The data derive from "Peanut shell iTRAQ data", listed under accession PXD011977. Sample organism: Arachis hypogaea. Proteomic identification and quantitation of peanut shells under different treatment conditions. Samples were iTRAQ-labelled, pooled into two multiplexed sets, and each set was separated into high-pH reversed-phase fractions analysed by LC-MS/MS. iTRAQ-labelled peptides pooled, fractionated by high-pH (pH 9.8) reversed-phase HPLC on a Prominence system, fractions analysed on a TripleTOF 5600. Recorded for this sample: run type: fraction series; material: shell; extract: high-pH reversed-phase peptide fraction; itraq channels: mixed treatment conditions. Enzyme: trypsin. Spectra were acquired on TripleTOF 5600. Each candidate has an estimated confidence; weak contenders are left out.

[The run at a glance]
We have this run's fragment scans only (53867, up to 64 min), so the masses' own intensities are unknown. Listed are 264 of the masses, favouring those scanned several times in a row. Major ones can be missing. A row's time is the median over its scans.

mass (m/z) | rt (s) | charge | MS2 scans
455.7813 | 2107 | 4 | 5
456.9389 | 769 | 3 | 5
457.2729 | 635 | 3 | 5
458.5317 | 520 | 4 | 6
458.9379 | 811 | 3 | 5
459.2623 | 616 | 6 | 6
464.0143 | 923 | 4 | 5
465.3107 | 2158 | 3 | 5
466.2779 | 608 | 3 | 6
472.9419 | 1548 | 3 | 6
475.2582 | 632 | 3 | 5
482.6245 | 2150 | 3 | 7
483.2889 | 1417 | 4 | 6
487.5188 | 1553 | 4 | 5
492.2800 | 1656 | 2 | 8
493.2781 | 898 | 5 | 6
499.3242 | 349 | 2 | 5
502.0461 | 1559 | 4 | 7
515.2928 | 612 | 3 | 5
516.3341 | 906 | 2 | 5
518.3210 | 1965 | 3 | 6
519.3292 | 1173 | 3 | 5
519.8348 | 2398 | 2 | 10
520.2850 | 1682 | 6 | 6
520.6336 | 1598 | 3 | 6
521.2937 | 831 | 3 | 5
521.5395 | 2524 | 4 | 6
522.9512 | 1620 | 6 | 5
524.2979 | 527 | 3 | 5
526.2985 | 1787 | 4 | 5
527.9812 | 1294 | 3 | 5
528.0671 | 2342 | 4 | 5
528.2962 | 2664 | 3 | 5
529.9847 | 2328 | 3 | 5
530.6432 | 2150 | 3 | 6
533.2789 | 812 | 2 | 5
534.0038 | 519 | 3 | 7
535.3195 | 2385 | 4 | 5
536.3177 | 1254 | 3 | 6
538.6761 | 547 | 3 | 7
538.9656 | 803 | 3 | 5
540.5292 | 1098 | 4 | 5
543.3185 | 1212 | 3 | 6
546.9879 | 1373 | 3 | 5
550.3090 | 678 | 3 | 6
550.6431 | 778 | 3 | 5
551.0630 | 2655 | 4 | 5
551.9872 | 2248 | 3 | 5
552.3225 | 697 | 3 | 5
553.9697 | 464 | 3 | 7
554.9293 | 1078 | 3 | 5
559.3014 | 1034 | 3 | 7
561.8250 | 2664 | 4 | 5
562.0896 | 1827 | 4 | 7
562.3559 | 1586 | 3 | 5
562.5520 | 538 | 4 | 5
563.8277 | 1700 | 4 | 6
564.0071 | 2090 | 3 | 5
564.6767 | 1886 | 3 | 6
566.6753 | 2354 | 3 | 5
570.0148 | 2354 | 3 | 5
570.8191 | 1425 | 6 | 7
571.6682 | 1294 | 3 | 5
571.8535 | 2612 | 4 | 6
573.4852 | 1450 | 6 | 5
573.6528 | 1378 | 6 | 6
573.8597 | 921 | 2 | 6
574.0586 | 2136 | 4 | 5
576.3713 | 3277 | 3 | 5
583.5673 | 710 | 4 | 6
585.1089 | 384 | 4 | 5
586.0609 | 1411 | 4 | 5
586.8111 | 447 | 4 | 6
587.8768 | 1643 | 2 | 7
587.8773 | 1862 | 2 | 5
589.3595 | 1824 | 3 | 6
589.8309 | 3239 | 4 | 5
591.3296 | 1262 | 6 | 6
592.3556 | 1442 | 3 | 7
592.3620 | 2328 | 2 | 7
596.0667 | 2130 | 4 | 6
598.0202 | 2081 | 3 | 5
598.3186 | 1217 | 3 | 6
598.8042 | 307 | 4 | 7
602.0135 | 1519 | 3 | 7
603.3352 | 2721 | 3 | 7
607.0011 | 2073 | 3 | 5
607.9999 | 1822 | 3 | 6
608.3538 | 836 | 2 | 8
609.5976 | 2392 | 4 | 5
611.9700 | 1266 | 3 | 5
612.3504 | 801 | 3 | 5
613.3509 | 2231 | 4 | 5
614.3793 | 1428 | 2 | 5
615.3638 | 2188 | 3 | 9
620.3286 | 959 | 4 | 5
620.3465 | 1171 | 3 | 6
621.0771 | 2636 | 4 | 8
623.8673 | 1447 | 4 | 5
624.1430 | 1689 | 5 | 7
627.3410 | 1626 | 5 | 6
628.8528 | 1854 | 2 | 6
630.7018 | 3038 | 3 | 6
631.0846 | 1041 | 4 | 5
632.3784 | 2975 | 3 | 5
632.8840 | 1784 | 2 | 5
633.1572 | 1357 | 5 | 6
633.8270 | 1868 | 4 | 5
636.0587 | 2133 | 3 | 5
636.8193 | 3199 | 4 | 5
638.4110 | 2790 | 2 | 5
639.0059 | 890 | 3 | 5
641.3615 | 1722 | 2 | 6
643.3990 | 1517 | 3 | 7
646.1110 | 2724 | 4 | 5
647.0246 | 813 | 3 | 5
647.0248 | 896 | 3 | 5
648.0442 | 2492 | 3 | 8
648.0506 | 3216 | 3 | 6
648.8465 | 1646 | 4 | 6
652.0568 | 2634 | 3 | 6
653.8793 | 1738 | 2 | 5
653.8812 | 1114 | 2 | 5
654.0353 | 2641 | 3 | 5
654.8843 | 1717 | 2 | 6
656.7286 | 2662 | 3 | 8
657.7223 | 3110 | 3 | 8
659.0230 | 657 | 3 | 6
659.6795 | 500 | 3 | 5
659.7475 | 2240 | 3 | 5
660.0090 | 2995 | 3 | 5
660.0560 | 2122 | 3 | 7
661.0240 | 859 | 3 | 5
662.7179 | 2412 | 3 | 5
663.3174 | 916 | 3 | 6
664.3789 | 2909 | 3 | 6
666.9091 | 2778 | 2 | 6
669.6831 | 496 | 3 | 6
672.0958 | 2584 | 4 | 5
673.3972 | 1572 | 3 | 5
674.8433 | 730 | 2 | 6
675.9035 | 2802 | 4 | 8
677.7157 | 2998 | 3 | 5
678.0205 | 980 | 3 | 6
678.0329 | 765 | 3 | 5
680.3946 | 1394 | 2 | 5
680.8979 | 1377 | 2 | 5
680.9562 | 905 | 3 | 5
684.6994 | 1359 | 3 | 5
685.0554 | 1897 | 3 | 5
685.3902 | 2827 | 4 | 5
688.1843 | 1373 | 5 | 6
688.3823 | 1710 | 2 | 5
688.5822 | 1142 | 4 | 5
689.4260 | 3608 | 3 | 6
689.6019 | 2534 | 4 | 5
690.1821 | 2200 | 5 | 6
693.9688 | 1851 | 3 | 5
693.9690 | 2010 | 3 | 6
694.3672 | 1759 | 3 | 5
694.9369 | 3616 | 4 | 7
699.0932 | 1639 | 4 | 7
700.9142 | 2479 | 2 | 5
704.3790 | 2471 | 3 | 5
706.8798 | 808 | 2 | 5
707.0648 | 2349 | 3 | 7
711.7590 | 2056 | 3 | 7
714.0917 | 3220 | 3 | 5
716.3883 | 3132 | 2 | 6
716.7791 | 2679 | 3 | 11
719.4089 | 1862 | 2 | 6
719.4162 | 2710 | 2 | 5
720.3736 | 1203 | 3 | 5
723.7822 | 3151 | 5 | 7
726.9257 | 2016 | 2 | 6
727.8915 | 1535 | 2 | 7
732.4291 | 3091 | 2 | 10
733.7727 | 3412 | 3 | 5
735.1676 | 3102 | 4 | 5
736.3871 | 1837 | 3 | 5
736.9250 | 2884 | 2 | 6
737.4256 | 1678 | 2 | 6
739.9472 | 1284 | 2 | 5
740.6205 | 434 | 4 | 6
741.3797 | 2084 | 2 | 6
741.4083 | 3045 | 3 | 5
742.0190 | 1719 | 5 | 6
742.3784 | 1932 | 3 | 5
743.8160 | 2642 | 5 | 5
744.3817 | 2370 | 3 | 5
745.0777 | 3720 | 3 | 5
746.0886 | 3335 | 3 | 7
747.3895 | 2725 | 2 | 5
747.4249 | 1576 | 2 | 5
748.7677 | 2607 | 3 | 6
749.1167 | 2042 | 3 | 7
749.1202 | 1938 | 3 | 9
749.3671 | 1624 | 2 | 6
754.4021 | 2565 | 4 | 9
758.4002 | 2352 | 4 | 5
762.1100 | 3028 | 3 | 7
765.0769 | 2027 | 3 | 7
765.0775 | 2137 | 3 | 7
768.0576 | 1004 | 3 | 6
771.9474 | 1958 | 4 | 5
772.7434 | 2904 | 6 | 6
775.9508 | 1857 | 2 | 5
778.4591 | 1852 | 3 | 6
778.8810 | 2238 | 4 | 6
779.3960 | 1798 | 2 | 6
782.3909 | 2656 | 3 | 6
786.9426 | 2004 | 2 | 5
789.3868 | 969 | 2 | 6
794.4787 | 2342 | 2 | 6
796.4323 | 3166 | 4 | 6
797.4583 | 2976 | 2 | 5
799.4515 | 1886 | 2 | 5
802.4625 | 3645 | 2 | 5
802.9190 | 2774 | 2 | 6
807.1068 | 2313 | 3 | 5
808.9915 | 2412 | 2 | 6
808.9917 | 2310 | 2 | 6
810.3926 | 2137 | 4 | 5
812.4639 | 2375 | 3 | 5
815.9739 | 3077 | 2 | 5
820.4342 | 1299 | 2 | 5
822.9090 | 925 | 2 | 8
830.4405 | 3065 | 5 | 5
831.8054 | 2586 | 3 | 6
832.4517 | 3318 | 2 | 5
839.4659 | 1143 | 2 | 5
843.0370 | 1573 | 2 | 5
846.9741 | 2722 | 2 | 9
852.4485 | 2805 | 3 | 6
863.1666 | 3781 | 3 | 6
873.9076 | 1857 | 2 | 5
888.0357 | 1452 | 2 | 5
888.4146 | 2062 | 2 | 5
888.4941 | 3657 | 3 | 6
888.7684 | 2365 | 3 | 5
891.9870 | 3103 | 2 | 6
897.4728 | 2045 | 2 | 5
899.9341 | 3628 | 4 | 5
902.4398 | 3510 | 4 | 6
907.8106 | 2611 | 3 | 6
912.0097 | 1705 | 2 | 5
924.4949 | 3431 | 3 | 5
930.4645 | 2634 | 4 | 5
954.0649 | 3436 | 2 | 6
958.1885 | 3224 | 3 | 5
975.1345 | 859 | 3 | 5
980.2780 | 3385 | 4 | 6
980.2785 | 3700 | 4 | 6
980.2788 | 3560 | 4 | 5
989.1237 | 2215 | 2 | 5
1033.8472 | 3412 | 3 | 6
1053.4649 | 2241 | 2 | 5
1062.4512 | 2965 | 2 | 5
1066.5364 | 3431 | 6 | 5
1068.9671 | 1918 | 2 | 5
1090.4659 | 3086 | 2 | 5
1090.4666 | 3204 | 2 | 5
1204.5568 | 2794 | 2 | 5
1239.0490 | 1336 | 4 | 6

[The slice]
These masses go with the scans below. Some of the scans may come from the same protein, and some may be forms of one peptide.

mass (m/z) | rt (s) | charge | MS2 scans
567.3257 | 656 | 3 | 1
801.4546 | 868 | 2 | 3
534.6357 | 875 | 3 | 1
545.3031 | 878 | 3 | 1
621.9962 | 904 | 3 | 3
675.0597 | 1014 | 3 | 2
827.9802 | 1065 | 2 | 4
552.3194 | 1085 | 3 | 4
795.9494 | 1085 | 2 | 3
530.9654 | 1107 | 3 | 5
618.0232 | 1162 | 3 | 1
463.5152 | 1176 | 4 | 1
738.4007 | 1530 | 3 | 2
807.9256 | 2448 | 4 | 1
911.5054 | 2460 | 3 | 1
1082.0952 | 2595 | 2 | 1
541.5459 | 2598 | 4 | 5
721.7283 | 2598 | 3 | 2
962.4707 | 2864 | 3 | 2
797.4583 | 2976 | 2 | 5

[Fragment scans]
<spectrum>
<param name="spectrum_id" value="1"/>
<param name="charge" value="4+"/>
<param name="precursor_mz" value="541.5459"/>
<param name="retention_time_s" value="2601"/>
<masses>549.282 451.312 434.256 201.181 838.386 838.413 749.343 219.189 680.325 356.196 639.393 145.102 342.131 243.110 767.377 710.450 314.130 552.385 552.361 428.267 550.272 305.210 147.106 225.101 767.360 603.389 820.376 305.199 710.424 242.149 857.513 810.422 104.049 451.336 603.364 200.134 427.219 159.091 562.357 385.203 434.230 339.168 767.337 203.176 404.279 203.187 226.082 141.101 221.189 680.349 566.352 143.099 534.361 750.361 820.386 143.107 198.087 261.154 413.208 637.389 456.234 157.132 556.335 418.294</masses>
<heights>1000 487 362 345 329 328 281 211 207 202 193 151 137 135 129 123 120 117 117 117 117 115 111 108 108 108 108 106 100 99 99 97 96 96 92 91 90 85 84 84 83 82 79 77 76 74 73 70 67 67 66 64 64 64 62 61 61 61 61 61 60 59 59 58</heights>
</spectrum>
Peak annotations: 451.312 = y1 +K(itraq8), 552.361 = y2 +T, 639.393 = y3 +S, 710.424 = y4 +A, 857.513 = y5 +F, 434.256 = b1 +(itraq8)-E, 549.282 = b2 +D, 680.325 = b3 +M, 767.360 = b4 +S, 838.386 = b5 +A, 534.361 = y2-H2O, 749.343 = b4-H2O, 820.386 = b5-H2O, 305.210 = cleaved tag
First choice: (itraq8)-EDMSALQNLFASTK(itraq8) (prob. 0.99)
From: WIT1/2 N-terminal helical bundle domain-containing protein (Ahy_A03g016214, A0A445E2K3)

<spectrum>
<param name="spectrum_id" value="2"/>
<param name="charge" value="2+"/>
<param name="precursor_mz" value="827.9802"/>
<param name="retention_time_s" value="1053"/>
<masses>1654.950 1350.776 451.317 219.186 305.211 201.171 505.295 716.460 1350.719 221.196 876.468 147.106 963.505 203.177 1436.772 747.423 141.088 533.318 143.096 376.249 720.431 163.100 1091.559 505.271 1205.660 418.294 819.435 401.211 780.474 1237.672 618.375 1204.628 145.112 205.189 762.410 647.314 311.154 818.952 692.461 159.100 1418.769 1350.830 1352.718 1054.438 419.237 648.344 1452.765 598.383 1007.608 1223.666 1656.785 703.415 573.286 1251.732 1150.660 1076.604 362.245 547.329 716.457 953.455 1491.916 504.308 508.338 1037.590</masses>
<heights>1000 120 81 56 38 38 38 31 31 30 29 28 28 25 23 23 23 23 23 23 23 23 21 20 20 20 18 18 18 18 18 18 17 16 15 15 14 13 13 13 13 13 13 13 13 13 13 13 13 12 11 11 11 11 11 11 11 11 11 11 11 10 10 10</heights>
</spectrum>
Peak annotations: 451.317 = y1 +K(itraq8), 692.461 = y3 +LQ, 1037.590 = y6 +EES, 1150.660 = y7 +L, 376.249 = b1 +(itraq8)-A, 505.295 = b2 +E, 618.375 = b3 +L, 747.423 = b4 +E, 876.468 = b5 +E, 963.505 = b6 +S, 1204.628 = b8 +LQ, 1654.950 = prec, 305.211 = cleaved tag
First choice: (itraq8)-AELEESLQK(itraq8) (prob. 0.90)
From: WIT1/2 N-terminal helical bundle domain-containing protein (Ahy_A03g016214, A0A445E2K3)

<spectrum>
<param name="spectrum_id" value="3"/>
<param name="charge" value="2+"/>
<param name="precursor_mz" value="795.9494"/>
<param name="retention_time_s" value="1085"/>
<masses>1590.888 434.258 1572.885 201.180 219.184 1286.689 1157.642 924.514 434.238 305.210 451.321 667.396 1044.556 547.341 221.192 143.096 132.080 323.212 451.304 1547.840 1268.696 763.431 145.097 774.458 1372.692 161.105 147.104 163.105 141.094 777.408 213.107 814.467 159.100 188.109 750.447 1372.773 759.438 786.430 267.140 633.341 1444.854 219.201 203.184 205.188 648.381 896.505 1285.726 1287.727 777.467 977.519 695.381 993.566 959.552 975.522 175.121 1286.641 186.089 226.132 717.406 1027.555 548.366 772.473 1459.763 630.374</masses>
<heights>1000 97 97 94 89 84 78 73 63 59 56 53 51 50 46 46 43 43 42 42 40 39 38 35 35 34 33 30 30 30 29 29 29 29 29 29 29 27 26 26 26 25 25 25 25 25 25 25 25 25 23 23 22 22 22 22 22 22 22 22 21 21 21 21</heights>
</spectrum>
Peak annotations: 451.321 = y1 +K(itraq8), 667.396 = y3 +SE, 814.467 = y4 +F, 1044.556 = y6 +TE, 1157.642 = y7 +L, 434.258 = b1 +(itraq8)-E, 547.341 = b2 +L, 630.374 = b3-H2O, 1590.888 = prec
First choice: (itraq8)-ELTEFSEK(itraq8) (prob. 0.99)
From: a variant or close relative of WIT1/2 N-terminal helical bundle domain-containing protein (Ahy_A03g016214, A0A445E2K3)

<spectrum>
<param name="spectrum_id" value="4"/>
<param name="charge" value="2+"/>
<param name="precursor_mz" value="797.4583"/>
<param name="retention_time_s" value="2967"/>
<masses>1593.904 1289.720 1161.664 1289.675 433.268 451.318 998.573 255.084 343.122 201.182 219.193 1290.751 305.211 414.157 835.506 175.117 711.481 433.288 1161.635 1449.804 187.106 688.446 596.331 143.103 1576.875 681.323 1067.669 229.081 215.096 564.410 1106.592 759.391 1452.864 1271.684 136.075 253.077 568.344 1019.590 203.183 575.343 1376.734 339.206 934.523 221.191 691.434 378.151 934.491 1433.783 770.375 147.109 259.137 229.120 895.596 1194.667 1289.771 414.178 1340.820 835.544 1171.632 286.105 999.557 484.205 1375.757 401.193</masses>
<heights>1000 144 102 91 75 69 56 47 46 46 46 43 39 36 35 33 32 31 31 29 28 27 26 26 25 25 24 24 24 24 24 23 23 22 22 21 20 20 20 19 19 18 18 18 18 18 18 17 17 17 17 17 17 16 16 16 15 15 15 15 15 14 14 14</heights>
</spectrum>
Peak annotations: 175.117 = y1 +R, 575.343 = y5, 688.446 = y6 +L, 835.506 = y7 +F, 998.573 = y8 +Y, 1161.635 = y9 +Y, 433.268 = b1 +(itraq8)-Q, 596.331 = b2 +Y, 759.391 = b3 +Y, 1106.592 = b6 +FLS, 259.137 = y2-NH3, 568.344 = a2, 136.075 = immonium Y, 305.211 = cleaved tag
First choice: (itraq8)-QYYFLSVLTR (prob. 0.90)
From: 23 kDa subunit of oxygen evolving system of photosystem II (Ahy_A07g035371, A0A445CDV1)

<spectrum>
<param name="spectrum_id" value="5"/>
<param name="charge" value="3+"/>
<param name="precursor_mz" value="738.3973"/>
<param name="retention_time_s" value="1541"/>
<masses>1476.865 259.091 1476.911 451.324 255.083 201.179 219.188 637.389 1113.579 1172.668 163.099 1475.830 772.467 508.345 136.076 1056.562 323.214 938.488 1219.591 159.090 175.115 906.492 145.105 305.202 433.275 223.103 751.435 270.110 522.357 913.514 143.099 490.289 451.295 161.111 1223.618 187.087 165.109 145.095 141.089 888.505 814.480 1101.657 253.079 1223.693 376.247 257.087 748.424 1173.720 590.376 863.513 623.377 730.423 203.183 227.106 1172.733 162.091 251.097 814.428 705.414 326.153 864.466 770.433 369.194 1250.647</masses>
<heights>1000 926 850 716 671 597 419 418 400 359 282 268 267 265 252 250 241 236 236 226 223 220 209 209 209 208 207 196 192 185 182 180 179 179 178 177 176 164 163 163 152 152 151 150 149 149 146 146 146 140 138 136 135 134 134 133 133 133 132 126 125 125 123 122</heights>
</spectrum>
Peak annotations: 451.324 = y1 +K(itraq8), 522.357 = y2 +A, 637.389 = y3 +N(deam), 751.435 = y4 +N, 433.275 = b1 +(itraq8)-Q, 490.289 = b2 +G, 906.492 = b6
First choice: (itraq8)-QGLESSVQDLTNN(deam)AK(itraq8) (prob. 0.60)
From: WIT1/2 N-terminal helical bundle domain-containing protein (Ahy_A03g016214, A0A445E2K3), if the peptide is right

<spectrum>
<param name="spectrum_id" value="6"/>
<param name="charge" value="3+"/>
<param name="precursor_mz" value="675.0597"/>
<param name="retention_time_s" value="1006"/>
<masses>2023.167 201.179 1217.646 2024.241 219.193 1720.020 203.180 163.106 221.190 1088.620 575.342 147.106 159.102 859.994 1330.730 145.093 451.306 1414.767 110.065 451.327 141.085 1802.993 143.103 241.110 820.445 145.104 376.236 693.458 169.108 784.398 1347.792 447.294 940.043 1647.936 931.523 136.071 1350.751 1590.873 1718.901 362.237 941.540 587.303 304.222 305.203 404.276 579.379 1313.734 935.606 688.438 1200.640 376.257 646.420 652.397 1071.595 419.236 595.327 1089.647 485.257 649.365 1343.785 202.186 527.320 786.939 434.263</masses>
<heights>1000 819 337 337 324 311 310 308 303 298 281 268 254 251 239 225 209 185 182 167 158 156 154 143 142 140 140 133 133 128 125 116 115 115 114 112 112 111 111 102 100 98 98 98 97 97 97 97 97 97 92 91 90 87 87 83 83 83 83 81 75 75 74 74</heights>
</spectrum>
Peak annotations: 451.327 = y1 +K(itraq8), 693.458 = y3 +LE, 1647.936 = y11, 376.257 = b1 +(itraq8)-A, 447.294 = b2 +A, 575.342 = b3 +Q, 688.438 = b4 +L, 1088.620 = b7 +RED, 1217.646 = b8 +E, 1330.730 = b9 +I, 786.939 = b11(2+) +LE, 1071.595 = b7-NH3, 1200.640 = b8-NH3, 1313.734 = b9-NH3
First choice: (itraq8)-AAQLREDEILEK(itraq8) (prob. 0.99)
From: WIT1/2 N-terminal helical bundle domain-containing protein (Ahy_A03g016214, A0A445E2K3)

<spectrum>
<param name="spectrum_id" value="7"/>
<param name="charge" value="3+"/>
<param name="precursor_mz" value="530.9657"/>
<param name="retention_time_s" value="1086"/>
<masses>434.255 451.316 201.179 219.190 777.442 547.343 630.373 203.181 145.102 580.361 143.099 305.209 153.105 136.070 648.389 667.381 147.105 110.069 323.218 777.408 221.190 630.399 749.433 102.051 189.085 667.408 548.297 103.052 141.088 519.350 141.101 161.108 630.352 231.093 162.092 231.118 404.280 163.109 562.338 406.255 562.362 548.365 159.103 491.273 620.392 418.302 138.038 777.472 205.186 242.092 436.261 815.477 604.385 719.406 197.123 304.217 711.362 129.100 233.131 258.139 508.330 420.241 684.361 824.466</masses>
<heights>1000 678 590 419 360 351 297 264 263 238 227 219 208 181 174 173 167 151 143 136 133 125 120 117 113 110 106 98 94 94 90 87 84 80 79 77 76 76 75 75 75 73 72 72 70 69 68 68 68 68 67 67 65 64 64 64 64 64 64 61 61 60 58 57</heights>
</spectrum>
The same neutral mass as scan 3, in a different charge state and at about the same time. Recurring here: scan 3's b1, b2, y1 and y3.
Peak annotations: 451.316 = y1 +K(itraq8), 580.361 = y2 +E, 667.381 = y3 +S, 434.255 = b1 +(itraq8)-E, 547.343 = b2 +L, 648.389 = b3 +T, 777.442 = b4 +E, 630.373 = b3-H2O, 406.255 = a1, 519.350 = a2, 620.392 = a3, 749.433 = a4
First choice: (itraq8)-ELTEFSEK(itraq8) (prob. 0.99)
From: a variant or close relative of WIT1/2 N-terminal helical bundle domain-containing protein (Ahy_A03g016214, A0A445E2K3)

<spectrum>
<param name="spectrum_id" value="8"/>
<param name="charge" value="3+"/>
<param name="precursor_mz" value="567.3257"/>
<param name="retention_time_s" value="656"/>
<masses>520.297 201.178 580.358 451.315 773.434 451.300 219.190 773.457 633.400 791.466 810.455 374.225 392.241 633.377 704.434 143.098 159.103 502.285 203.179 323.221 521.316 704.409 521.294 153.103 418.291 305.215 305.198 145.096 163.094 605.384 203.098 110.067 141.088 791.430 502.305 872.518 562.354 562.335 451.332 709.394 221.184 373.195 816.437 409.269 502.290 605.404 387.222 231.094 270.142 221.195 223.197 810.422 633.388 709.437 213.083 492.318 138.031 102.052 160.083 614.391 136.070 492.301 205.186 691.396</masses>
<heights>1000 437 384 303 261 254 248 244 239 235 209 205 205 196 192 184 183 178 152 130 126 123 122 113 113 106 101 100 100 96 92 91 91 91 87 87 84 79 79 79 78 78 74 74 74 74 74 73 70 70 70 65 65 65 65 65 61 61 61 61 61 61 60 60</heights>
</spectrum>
Peak annotations: 451.315 = y1 +K(itraq8), 580.358 = y2 +E, 709.394 = y3 +E, 810.455 = y4 +T, 392.241 = b1 +(itraq8)-S, 520.297 = b2 +Q, 633.388 = b3 +I, 704.434 = b4 +A, 791.466 = b5 +S, 562.354 = y2-H2O, 691.396 = y3-H2O, 502.290 = b2-H2O, 773.457 = b5-H2O, 872.518 = b6-H2O, 492.301 = a2, 605.384 = a3
First choice: (itraq8)-SQIASVTEEK(itraq8) (prob. 0.99)
From: WIT1/2 N-terminal helical bundle domain-containing protein (Ahy_A03g016214, A0A445E2K3)

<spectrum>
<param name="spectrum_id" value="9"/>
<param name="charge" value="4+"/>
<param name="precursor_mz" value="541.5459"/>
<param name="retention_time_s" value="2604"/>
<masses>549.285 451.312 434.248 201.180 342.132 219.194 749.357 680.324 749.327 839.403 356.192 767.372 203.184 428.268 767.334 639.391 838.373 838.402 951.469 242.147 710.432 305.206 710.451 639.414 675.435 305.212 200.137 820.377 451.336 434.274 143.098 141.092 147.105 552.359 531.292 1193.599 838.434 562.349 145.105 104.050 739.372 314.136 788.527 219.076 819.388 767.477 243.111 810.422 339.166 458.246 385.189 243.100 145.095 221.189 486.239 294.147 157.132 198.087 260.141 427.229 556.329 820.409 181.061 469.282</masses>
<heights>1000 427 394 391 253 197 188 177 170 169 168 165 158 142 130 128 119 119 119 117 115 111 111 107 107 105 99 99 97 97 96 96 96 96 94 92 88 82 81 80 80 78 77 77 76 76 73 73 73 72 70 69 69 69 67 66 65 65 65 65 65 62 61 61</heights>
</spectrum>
The same precursor as scan 1 and at about the same time. Shared peaks include that scan's b1, b2, b3, b5, y1, y2, y3 and y4.
Peak annotations: 451.312 = y1 +K(itraq8), 552.359 = y2 +T, 639.391 = y3 +S, 710.432 = y4 +A, 434.248 = b1 +(itraq8)-E, 549.285 = b2 +D, 680.324 = b3 +M, 838.402 = b5 +SA, 951.469 = b6 +L, 1193.599 = b8 +QN, 749.357 = b4-H2O, 820.377 = b5-H2O, 356.192 = int. LQN, 427.229 = int. ALQN, 104.050 = immonium M, 305.212 = cleaved tag
First choice: (itraq8)-EDMSALQNLFASTK(itraq8) (prob. 0.99)
From: WIT1/2 N-terminal helical bundle domain-containing protein (Ahy_A03g016214, A0A445E2K3)

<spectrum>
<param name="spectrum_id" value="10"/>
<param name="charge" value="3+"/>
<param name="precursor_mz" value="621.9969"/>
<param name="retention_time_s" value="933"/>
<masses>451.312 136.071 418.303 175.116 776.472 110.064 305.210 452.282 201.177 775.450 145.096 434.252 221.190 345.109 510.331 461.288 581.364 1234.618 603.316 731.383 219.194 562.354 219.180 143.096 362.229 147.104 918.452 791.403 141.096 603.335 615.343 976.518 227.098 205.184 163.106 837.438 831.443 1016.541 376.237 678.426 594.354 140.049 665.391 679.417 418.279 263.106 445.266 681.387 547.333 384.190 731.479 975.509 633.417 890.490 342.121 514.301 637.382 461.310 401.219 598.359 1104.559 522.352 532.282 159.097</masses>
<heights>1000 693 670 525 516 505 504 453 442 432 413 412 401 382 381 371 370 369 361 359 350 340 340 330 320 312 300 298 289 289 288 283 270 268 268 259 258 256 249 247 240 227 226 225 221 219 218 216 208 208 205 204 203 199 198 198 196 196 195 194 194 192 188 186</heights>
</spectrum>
Peak annotations: 175.116 = y1 +R, 532.282 = y5, 603.316 = y6 +A, 731.383 = y7 +Q, 418.303 = b1 +(itraq8)-L, 791.403 = b4 +N(deam)EE, 890.490 = b5 +V, 305.210 = cleaved tag
First choice: (itraq8)-LN(deam)EEVGSVQAAASQR (prob. 0.65)
From: WIT1/2 N-terminal helical bundle domain-containing protein (Ahy_A03g016214, A0A445E2K3), if the peptide is right

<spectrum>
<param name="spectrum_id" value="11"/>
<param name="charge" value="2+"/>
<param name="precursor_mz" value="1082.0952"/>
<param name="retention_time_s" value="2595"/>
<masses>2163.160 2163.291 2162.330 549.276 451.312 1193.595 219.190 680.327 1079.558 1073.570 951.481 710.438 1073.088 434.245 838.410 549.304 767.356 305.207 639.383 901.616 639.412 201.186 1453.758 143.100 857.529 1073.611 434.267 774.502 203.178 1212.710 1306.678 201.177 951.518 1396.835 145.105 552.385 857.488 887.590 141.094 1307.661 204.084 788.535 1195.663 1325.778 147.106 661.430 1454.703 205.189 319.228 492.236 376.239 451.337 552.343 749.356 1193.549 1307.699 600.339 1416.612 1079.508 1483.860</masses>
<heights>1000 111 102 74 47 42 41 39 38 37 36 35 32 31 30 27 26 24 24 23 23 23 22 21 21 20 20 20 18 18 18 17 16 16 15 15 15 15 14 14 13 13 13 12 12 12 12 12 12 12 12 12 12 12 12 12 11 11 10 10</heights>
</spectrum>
Same neutral mass as scan 1, in a different charge state and at about the same time. Shared peaks include scan 1's b2, b3, b4, y1 and y4.
Peak annotations: 451.312 = y1 +K(itraq8), 639.412 = y3 +ST, 710.438 = y4 +A, 857.488 = y5 +F, 1212.710 = y8 +QNL, 1325.778 = y9 +L, 1396.835 = y10 +A, 1483.860 = y11 +S, 549.276 = b2 +(itraq8)-ED, 680.327 = b3 +M, 767.356 = b4 +S, 838.410 = b5 +A, 951.481 = b6 +L, 1079.558 = b7 +Q, 1193.595 = b8 +N, 1306.678 = b9 +L, 1453.758 = b10 +F, 1195.663 = y8-NH3, 749.356 = b4-H2O, 1073.088 = prec-H2O(2+), 1073.570 = prec-NH3(2+), 2163.160 = prec
First choice: (itraq8)-EDMSALQNLFASTK(itraq8) (prob. 0.99)
From: WIT1/2 N-terminal helical bundle domain-containing protein (Ahy_A03g016214, A0A445E2K3)

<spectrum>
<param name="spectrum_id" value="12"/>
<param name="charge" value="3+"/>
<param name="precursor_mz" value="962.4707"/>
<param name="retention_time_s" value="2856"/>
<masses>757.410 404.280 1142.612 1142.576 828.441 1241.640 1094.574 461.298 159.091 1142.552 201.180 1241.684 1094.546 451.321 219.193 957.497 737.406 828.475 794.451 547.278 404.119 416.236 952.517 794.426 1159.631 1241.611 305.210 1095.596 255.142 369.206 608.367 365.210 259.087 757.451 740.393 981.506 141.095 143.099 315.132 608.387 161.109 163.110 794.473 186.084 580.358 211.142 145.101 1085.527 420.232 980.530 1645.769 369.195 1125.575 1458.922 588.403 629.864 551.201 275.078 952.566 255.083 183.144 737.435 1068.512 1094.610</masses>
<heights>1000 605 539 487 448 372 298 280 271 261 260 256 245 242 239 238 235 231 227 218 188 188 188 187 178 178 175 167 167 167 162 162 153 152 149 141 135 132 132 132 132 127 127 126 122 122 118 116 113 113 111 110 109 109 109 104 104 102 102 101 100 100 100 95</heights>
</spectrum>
Peak annotations: 757.410 = y7, 828.441 = y8 +A, 957.497 = y9 +E, 1085.527 = y10 +Q, 1142.552 = y11 +G, 404.280 = b1 +(itraq8)-V, 461.298 = b2 +G, 608.367 = b3 +F, 737.406 = b4 +E, 794.426 = b5 +G, 980.530 = b6 +W, 1094.546 = b7 +N, 1241.640 = b8 +F, 255.142 = y2-NH3, 1068.512 = y10-NH3, 952.517 = a6, 404.119 = int. C(cam)NE, 159.091 = immonium W, 305.210 = cleaved tag
First choice: (itraq8)-VGFEGWNFC(cam)NEVGQEAPLMGSPR (prob. 0.99)
From: DUF7705 domain-containing protein (Ahy_A09g045151, A0A445BLP2)

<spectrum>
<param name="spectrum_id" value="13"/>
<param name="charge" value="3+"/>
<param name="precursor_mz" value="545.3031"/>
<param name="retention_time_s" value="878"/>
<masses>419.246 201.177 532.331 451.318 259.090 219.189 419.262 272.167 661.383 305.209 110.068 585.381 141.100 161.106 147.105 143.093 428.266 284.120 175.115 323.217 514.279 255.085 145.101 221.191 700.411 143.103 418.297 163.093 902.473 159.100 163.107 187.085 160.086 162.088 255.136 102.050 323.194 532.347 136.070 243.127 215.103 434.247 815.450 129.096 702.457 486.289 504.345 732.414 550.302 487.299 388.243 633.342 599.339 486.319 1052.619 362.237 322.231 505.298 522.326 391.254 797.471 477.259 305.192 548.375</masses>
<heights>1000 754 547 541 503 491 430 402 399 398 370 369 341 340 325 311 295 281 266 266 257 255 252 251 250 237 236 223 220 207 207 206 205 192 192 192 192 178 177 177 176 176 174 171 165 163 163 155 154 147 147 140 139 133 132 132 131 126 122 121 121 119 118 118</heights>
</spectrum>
Peak annotations: 451.318 = y1 +K(itraq8), 902.473 = y4 +YQC(cam), 419.262 = b1 +(itraq8)-N, 532.347 = b2 +I, 661.383 = b3 +E, 732.414 = b4 +A, 391.254 = a1, 504.345 = a2
First choice: (itraq8)-NIEAYQC(cam)K(itraq8) (prob. 0.75); or (itraq8)-NLEASNDVTIPR via the M+1 peak (prob. 0.15)
Different peptides fit this precursor.
From: Zinc finger PMZ-type domain-containing protein (Ahy_A04g018793, A0A445DEK5), if the peptide is right

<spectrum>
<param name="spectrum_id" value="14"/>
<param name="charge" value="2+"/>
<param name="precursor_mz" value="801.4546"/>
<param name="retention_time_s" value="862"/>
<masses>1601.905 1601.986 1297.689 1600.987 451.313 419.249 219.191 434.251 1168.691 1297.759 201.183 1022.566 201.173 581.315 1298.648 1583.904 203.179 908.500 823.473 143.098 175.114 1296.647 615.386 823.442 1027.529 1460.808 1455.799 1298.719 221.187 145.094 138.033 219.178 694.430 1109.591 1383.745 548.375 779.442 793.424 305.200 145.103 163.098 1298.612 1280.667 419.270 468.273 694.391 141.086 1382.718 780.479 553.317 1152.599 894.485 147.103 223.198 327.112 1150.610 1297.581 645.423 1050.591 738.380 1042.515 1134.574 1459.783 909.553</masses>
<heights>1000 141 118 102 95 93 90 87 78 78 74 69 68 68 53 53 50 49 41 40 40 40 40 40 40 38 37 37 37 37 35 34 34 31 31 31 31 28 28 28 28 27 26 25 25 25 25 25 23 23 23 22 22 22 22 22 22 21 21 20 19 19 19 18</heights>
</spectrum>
Peak annotations: 451.313 = y1 +K(itraq8), 779.442 = y4 +AQE, 908.500 = y5 +E, 434.251 = b1 +(itraq8)-E, 581.315 = b2 +F, 694.391 = b3 +L, 823.442 = b4 +E, 894.485 = b5 +A, 1022.566 = b6 +Q, 1150.610 = y7-H2O, 1134.574 = b7-NH3, 553.317 = a2
First choice: (itraq8)-EFLEAQEK(itraq8) (prob. 0.90)
From: WIT1/2 N-terminal helical bundle domain-containing protein (Ahy_A03g016214, A0A445E2K3)

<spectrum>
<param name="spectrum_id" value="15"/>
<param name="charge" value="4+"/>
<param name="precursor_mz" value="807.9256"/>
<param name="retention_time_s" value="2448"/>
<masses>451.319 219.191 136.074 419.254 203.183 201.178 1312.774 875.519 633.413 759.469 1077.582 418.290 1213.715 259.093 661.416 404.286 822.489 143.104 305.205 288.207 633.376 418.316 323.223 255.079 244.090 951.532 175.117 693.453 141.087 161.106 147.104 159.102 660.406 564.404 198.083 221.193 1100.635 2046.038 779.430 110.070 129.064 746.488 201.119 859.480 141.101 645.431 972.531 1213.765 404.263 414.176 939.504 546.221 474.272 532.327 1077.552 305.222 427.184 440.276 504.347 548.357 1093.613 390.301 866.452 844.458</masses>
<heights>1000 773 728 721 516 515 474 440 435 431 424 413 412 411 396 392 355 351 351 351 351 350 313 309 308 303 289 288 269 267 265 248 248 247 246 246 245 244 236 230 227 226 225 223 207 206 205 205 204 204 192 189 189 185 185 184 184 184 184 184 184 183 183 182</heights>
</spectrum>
Peak annotations: 451.319 = y1 +K(itraq8), 564.404 = y2 +L, 693.453 = y3 +E, 822.489 = y4 +E, 951.532 = y5 +E, 418.290 = b1 +(itraq8)-I, 633.376 = b3 +SQ, 875.519 = b5 +LE, 1077.582 = b7 +SD, 390.301 = a1
First choice: (itraq8)-ISQLESDLNQSSQQSSQLEEELK(itraq8) (prob. 0.90)
From: WIT1/2 N-terminal helical bundle domain-containing protein (Ahy_A03g016214, A0A445E2K3)

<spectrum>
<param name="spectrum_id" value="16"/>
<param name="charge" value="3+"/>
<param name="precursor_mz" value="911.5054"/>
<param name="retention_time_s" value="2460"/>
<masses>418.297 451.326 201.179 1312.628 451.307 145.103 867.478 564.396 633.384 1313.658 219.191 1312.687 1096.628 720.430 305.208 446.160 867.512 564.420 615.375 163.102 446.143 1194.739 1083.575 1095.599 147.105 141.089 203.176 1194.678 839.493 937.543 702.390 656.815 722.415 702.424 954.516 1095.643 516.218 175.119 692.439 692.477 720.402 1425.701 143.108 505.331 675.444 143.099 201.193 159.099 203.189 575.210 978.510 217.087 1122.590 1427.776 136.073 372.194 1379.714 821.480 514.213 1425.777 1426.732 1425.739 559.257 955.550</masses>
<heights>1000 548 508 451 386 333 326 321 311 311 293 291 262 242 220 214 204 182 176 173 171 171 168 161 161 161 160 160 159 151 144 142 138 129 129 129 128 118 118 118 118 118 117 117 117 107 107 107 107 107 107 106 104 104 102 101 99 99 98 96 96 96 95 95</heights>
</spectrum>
Peak annotations: 451.326 = y1 +K(itraq8), 564.396 = y2 +L, 937.543 = y5 +NMQ, 1095.599 = y7 +GT, 1194.678 = y8 +V, 418.297 = b1 +(itraq8)-I, 505.331 = b2 +S, 633.384 = b3 +Q, 720.430 = b4 +S, 867.478 = b5 +F, 954.516 = b6 +S, 1083.575 = b7 +E, 1312.628 = b9 +ND, 1425.701 = b10 +L, 675.444 = y3-NH3, 702.424 = y10-NH3(2+), 615.375 = b3-H2O, 839.493 = a5
First choice: (itraq8)-ISQSFSENDLLVGTNMQLK(itraq8) (prob. 0.99)
From: WIT1/2 N-terminal helical bundle domain-containing protein (Ahy_A03g016214, A0A445E2K3)

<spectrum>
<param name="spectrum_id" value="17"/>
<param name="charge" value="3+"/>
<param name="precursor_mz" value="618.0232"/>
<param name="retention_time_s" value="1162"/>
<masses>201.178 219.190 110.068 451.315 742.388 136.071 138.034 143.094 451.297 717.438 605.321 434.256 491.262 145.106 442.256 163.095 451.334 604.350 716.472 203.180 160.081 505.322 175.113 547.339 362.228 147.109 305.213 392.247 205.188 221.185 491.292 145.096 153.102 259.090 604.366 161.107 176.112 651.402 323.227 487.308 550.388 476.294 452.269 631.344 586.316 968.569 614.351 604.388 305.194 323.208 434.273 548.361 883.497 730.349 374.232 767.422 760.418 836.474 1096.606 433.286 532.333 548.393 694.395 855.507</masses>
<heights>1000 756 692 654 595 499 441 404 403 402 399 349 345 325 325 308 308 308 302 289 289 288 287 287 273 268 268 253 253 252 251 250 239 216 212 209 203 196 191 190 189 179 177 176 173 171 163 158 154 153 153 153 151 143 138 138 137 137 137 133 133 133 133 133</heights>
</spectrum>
Peak annotations: 451.315 = y1 +K(itraq8), 550.388 = y2 +V, 362.228 = b1 +(itraq8)-G, 604.366 = b3 +EL, 717.438 = b4 +I, 305.213 = cleaved tag
First choice: (itraq8)-GELIIDDNQVK(itraq8) (prob. 0.20); or (itraq8)-HAELQLLHESLTR via the M+1 peak (prob. 0.10)
Different peptides fit this precursor.

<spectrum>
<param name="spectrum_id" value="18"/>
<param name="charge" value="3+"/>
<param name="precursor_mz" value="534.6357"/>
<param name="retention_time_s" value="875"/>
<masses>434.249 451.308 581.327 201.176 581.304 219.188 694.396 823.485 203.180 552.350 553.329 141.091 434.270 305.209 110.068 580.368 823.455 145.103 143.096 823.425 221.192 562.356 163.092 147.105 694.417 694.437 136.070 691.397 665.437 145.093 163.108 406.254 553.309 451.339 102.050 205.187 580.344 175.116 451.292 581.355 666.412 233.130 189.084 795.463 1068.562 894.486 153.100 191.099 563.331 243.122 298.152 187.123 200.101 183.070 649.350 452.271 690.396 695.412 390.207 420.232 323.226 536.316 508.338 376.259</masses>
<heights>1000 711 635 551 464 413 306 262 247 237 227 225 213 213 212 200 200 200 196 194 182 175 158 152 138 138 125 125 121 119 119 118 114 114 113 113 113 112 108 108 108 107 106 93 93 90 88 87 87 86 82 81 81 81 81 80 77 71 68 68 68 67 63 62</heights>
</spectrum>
Same neutral mass as scan 14, in a different charge state and at about the same time. Shared peaks include that scan's b1, b2, b4 and b5.
Peak annotations: 580.368 = y2 +EK(itraq8), 434.249 = b1 +(itraq8)-E, 581.327 = b2 +F, 694.417 = b3 +L, 823.455 = b4 +E, 894.486 = b5 +A, 562.356 = y2-H2O, 563.331 = y2-NH3, 690.396 = y3-H2O, 691.397 = y3-NH3, 406.254 = a1, 553.329 = a2, 666.412 = a3, 795.463 = a4, 390.207 = int. FLE
First choice: (itraq8)-EFLEAQEK(itraq8) (prob. 0.99)
From: WIT1/2 N-terminal helical bundle domain-containing protein (Ahy_A03g016214, A0A445E2K3)

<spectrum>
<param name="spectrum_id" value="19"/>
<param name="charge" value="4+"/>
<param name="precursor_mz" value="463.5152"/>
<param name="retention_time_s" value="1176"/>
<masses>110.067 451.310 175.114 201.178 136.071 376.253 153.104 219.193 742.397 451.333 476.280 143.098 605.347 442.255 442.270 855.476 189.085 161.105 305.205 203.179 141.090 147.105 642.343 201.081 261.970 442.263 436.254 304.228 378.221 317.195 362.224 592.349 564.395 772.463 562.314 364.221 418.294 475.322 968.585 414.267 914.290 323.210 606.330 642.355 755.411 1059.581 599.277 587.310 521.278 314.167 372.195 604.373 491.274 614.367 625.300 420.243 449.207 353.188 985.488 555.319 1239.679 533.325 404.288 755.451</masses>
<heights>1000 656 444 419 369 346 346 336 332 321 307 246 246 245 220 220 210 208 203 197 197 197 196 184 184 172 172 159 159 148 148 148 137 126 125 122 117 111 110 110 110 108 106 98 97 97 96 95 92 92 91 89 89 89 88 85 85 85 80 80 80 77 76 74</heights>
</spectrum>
Peak annotations: 476.280 = y4, 742.397 = y6 +HE, 855.476 = y7 +L, 605.347 = y10(2+) +LQL, 442.270 = b1 +(itraq8)-H, 642.355 = b3 +AE, 378.221 = b4(2+) +L, 442.255 = b5(2+) +Q, 587.310 = y5-H2O, 614.367 = a3
First choice: (itraq8)-HAELQLLHESLTR (prob. 0.99)
From: WIT1/2 N-terminal helical bundle domain-containing protein (Ahy_A03g016214, A0A445E2K3)

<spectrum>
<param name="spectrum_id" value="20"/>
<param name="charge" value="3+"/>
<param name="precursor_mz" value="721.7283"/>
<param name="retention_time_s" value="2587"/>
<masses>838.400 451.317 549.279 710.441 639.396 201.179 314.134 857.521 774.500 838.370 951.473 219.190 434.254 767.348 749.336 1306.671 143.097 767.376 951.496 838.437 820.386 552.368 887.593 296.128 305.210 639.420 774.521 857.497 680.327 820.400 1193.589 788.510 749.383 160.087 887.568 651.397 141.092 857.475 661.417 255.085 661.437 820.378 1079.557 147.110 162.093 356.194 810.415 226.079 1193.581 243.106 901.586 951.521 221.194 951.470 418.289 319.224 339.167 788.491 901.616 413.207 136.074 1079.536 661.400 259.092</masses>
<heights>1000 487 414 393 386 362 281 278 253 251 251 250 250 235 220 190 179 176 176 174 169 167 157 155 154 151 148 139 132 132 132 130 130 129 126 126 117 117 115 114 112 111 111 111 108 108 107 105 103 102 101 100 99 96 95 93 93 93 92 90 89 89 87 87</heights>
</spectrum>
Same neutral mass as scan 1, at another charge and at about the same time. Shared peaks include scan 1's b3, b4, b5, y1, y2, y3, y4 and y5.
Peak annotations: 451.317 = y1 +K(itraq8), 552.368 = y2 +T, 639.396 = y3 +S, 710.441 = y4 +A, 857.497 = y5 +F, 434.254 = b1 +(itraq8)-E, 549.279 = b2 +D, 680.327 = b3 +M, 767.348 = b4 +S, 838.400 = b5 +A, 951.473 = b6 +L, 1079.536 = b7 +Q, 1193.581 = b8 +N, 1306.671 = b9 +L, 749.336 = b4-H2O, 820.378 = b5-H2O, 356.194 = int. LQN, 305.210 = cleaved tag
First choice: (itraq8)-EDMSALQNLFASTK(itraq8) (prob. 0.99)
From: WIT1/2 N-terminal helical bundle domain-containing protein (Ahy_A03g016214, A0A445E2K3)

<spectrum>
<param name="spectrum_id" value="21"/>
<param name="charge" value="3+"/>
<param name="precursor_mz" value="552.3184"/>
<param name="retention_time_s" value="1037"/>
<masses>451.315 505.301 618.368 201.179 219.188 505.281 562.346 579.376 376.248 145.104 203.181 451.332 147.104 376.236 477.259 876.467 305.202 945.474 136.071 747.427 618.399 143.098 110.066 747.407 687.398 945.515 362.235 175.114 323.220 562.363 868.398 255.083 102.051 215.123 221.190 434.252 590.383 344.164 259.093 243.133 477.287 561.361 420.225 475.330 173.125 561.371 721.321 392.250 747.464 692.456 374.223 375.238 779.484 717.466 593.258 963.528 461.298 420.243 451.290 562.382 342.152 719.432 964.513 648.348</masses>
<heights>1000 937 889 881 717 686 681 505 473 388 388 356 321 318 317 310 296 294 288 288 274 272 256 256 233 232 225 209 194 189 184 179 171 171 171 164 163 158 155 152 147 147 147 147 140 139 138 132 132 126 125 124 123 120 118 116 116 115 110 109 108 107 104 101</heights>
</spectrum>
The same neutral mass as scan 2, at another charge and at about the same time. Recurring here: that scan's b1, b2, b3, b4, b5, y1 and y3.
Peak annotations: 451.315 = y1 +K(itraq8), 579.376 = y2 +Q, 692.456 = y3 +L, 779.484 = y4 +S, 376.248 = b1 +(itraq8)-A, 505.301 = b2 +E, 618.368 = b3 +L, 747.427 = b4 +E, 876.467 = b5 +E, 561.361 = y2-H2O, 562.346 = y2-NH3, 945.474 = b6-H2O, 590.383 = a3
First choice: (itraq8)-AELEESLQK(itraq8) (prob. 0.99)
From: WIT1/2 N-terminal helical bundle domain-containing protein (Ahy_A03g016214, A0A445E2K3)

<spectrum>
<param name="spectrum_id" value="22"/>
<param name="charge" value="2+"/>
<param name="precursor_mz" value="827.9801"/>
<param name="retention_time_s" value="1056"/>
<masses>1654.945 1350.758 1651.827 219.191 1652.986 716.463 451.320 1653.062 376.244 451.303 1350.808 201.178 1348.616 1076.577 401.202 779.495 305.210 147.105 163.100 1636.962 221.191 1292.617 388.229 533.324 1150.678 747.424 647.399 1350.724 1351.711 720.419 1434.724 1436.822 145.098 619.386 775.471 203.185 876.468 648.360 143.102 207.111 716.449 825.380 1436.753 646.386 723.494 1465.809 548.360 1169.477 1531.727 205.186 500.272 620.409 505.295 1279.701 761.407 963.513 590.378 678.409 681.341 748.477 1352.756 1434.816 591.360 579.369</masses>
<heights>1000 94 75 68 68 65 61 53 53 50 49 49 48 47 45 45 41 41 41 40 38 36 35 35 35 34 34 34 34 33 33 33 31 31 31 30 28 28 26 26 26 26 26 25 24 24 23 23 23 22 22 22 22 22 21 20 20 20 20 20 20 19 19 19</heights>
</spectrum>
The same precursor as scan 2 and at about the same time. Shared peaks include scan 2's b1, b2, b4, b5, y1 and y7.
Peak annotations: 451.320 = y1 +K(itraq8), 579.369 = y2 +Q, 779.495 = y4 +SL, 1150.678 = y7 +LEE, 1279.701 = y8 +E, 376.244 = b1 +(itraq8)-A, 505.295 = b2 +E, 747.424 = b4 +LE, 876.468 = b5 +E, 1076.577 = b7 +SL, 590.378 = a3, 1654.945 = prec
First choice: (itraq8)-AELEESLQK(itraq8) (prob. 0.90)
From: WIT1/2 N-terminal helical bundle domain-containing protein (Ahy_A03g016214, A0A445E2K3)

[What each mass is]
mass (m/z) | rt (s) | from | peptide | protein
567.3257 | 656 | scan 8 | (itraq8)-SQIASVTEEK(itraq8) | WIT1/2 N-terminal helical bundle domain-containing protein (A0A445E2K3)
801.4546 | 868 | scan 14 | (itraq8)-EFLEAQEK(itraq8) | WIT1/2 N-terminal helical bundle domain-containing protein (A0A445E2K3)
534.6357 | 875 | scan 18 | (itraq8)-EFLEAQEK(itraq8) | WIT1/2 N-terminal helical bundle domain-containing protein (A0A445E2K3)
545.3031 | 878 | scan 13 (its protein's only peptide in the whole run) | (itraq8)-NIEAYQC(cam)K(itraq8) (uncertain) | Zinc finger PMZ-type domain-containing protein (A0A445DEK5), if the peptide is right (rests on one peptide)
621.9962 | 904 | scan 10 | (itraq8)-LN(deam)EEVGSVQAAASQR (uncertain) | WIT1/2 N-terminal helical bundle domain-containing protein (A0A445E2K3), if the peptide is right
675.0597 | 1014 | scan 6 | (itraq8)-AAQLREDEILEK(itraq8) | WIT1/2 N-terminal helical bundle domain-containing protein (A0A445E2K3)
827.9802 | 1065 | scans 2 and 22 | (itraq8)-AELEESLQK(itraq8) | WIT1/2 N-terminal helical bundle domain-containing protein (A0A445E2K3)
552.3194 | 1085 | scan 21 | (itraq8)-AELEESLQK(itraq8) | WIT1/2 N-terminal helical bundle domain-containing protein (A0A445E2K3)
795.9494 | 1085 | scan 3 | (itraq8)-ELTEFSEK(itraq8) | a variant or close relative of WIT1/2 N-terminal helical bundle domain-containing protein (A0A445E2K3)
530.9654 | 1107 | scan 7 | (itraq8)-ELTEFSEK(itraq8) | a variant or close relative of WIT1/2 N-terminal helical bundle domain-containing protein (A0A445E2K3)
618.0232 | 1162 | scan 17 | (itraq8)-GELIIDDNQVK(itraq8) (only a guess) | -
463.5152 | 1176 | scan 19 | (itraq8)-HAELQLLHESLTR | WIT1/2 N-terminal helical bundle domain-containing protein (A0A445E2K3)
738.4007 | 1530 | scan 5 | (itraq8)-QGLESSVQDLTNN(deam)AK(itraq8) (uncertain) | WIT1/2 N-terminal helical bundle domain-containing protein (A0A445E2K3), if the peptide is right
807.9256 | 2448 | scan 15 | (itraq8)-ISQLESDLNQSSQQSSQLEEELK(itraq8) | WIT1/2 N-terminal helical bundle domain-containing protein (A0A445E2K3)
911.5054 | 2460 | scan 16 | (itraq8)-ISQSFSENDLLVGTNMQLK(itraq8) | WIT1/2 N-terminal helical bundle domain-containing protein (A0A445E2K3)
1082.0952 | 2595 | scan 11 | (itraq8)-EDMSALQNLFASTK(itraq8) | WIT1/2 N-terminal helical bundle domain-containing protein (A0A445E2K3)
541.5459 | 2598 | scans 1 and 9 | (itraq8)-EDMSALQNLFASTK(itraq8) | WIT1/2 N-terminal helical bundle domain-containing protein (A0A445E2K3)
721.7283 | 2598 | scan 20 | (itraq8)-EDMSALQNLFASTK(itraq8) | WIT1/2 N-terminal helical bundle domain-containing protein (A0A445E2K3)
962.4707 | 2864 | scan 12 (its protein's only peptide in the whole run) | (itraq8)-VGFEGWNFC(cam)NEVGQEAPLMGSPR | DUF7705 domain-containing protein (A0A445BLP2) (rests on one peptide)
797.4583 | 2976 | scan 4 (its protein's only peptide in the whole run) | (itraq8)-QYYFLSVLTR | 23 kDa subunit of oxygen evolving system of photosystem II (A0A445CDV1) (rests on one peptide)

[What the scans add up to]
- Scans 1, 2, 3, 6, 7, 8, 9, 11, 14, 15, 16, 18, 19, 20, 21 and 22: 9 peptides of WIT1/2 N-terminal helical bundle domain-containing protein (Ahy_A03g016214, A0A445E2K3) or of its close relatives. Scans 5 and 10 may belong here too.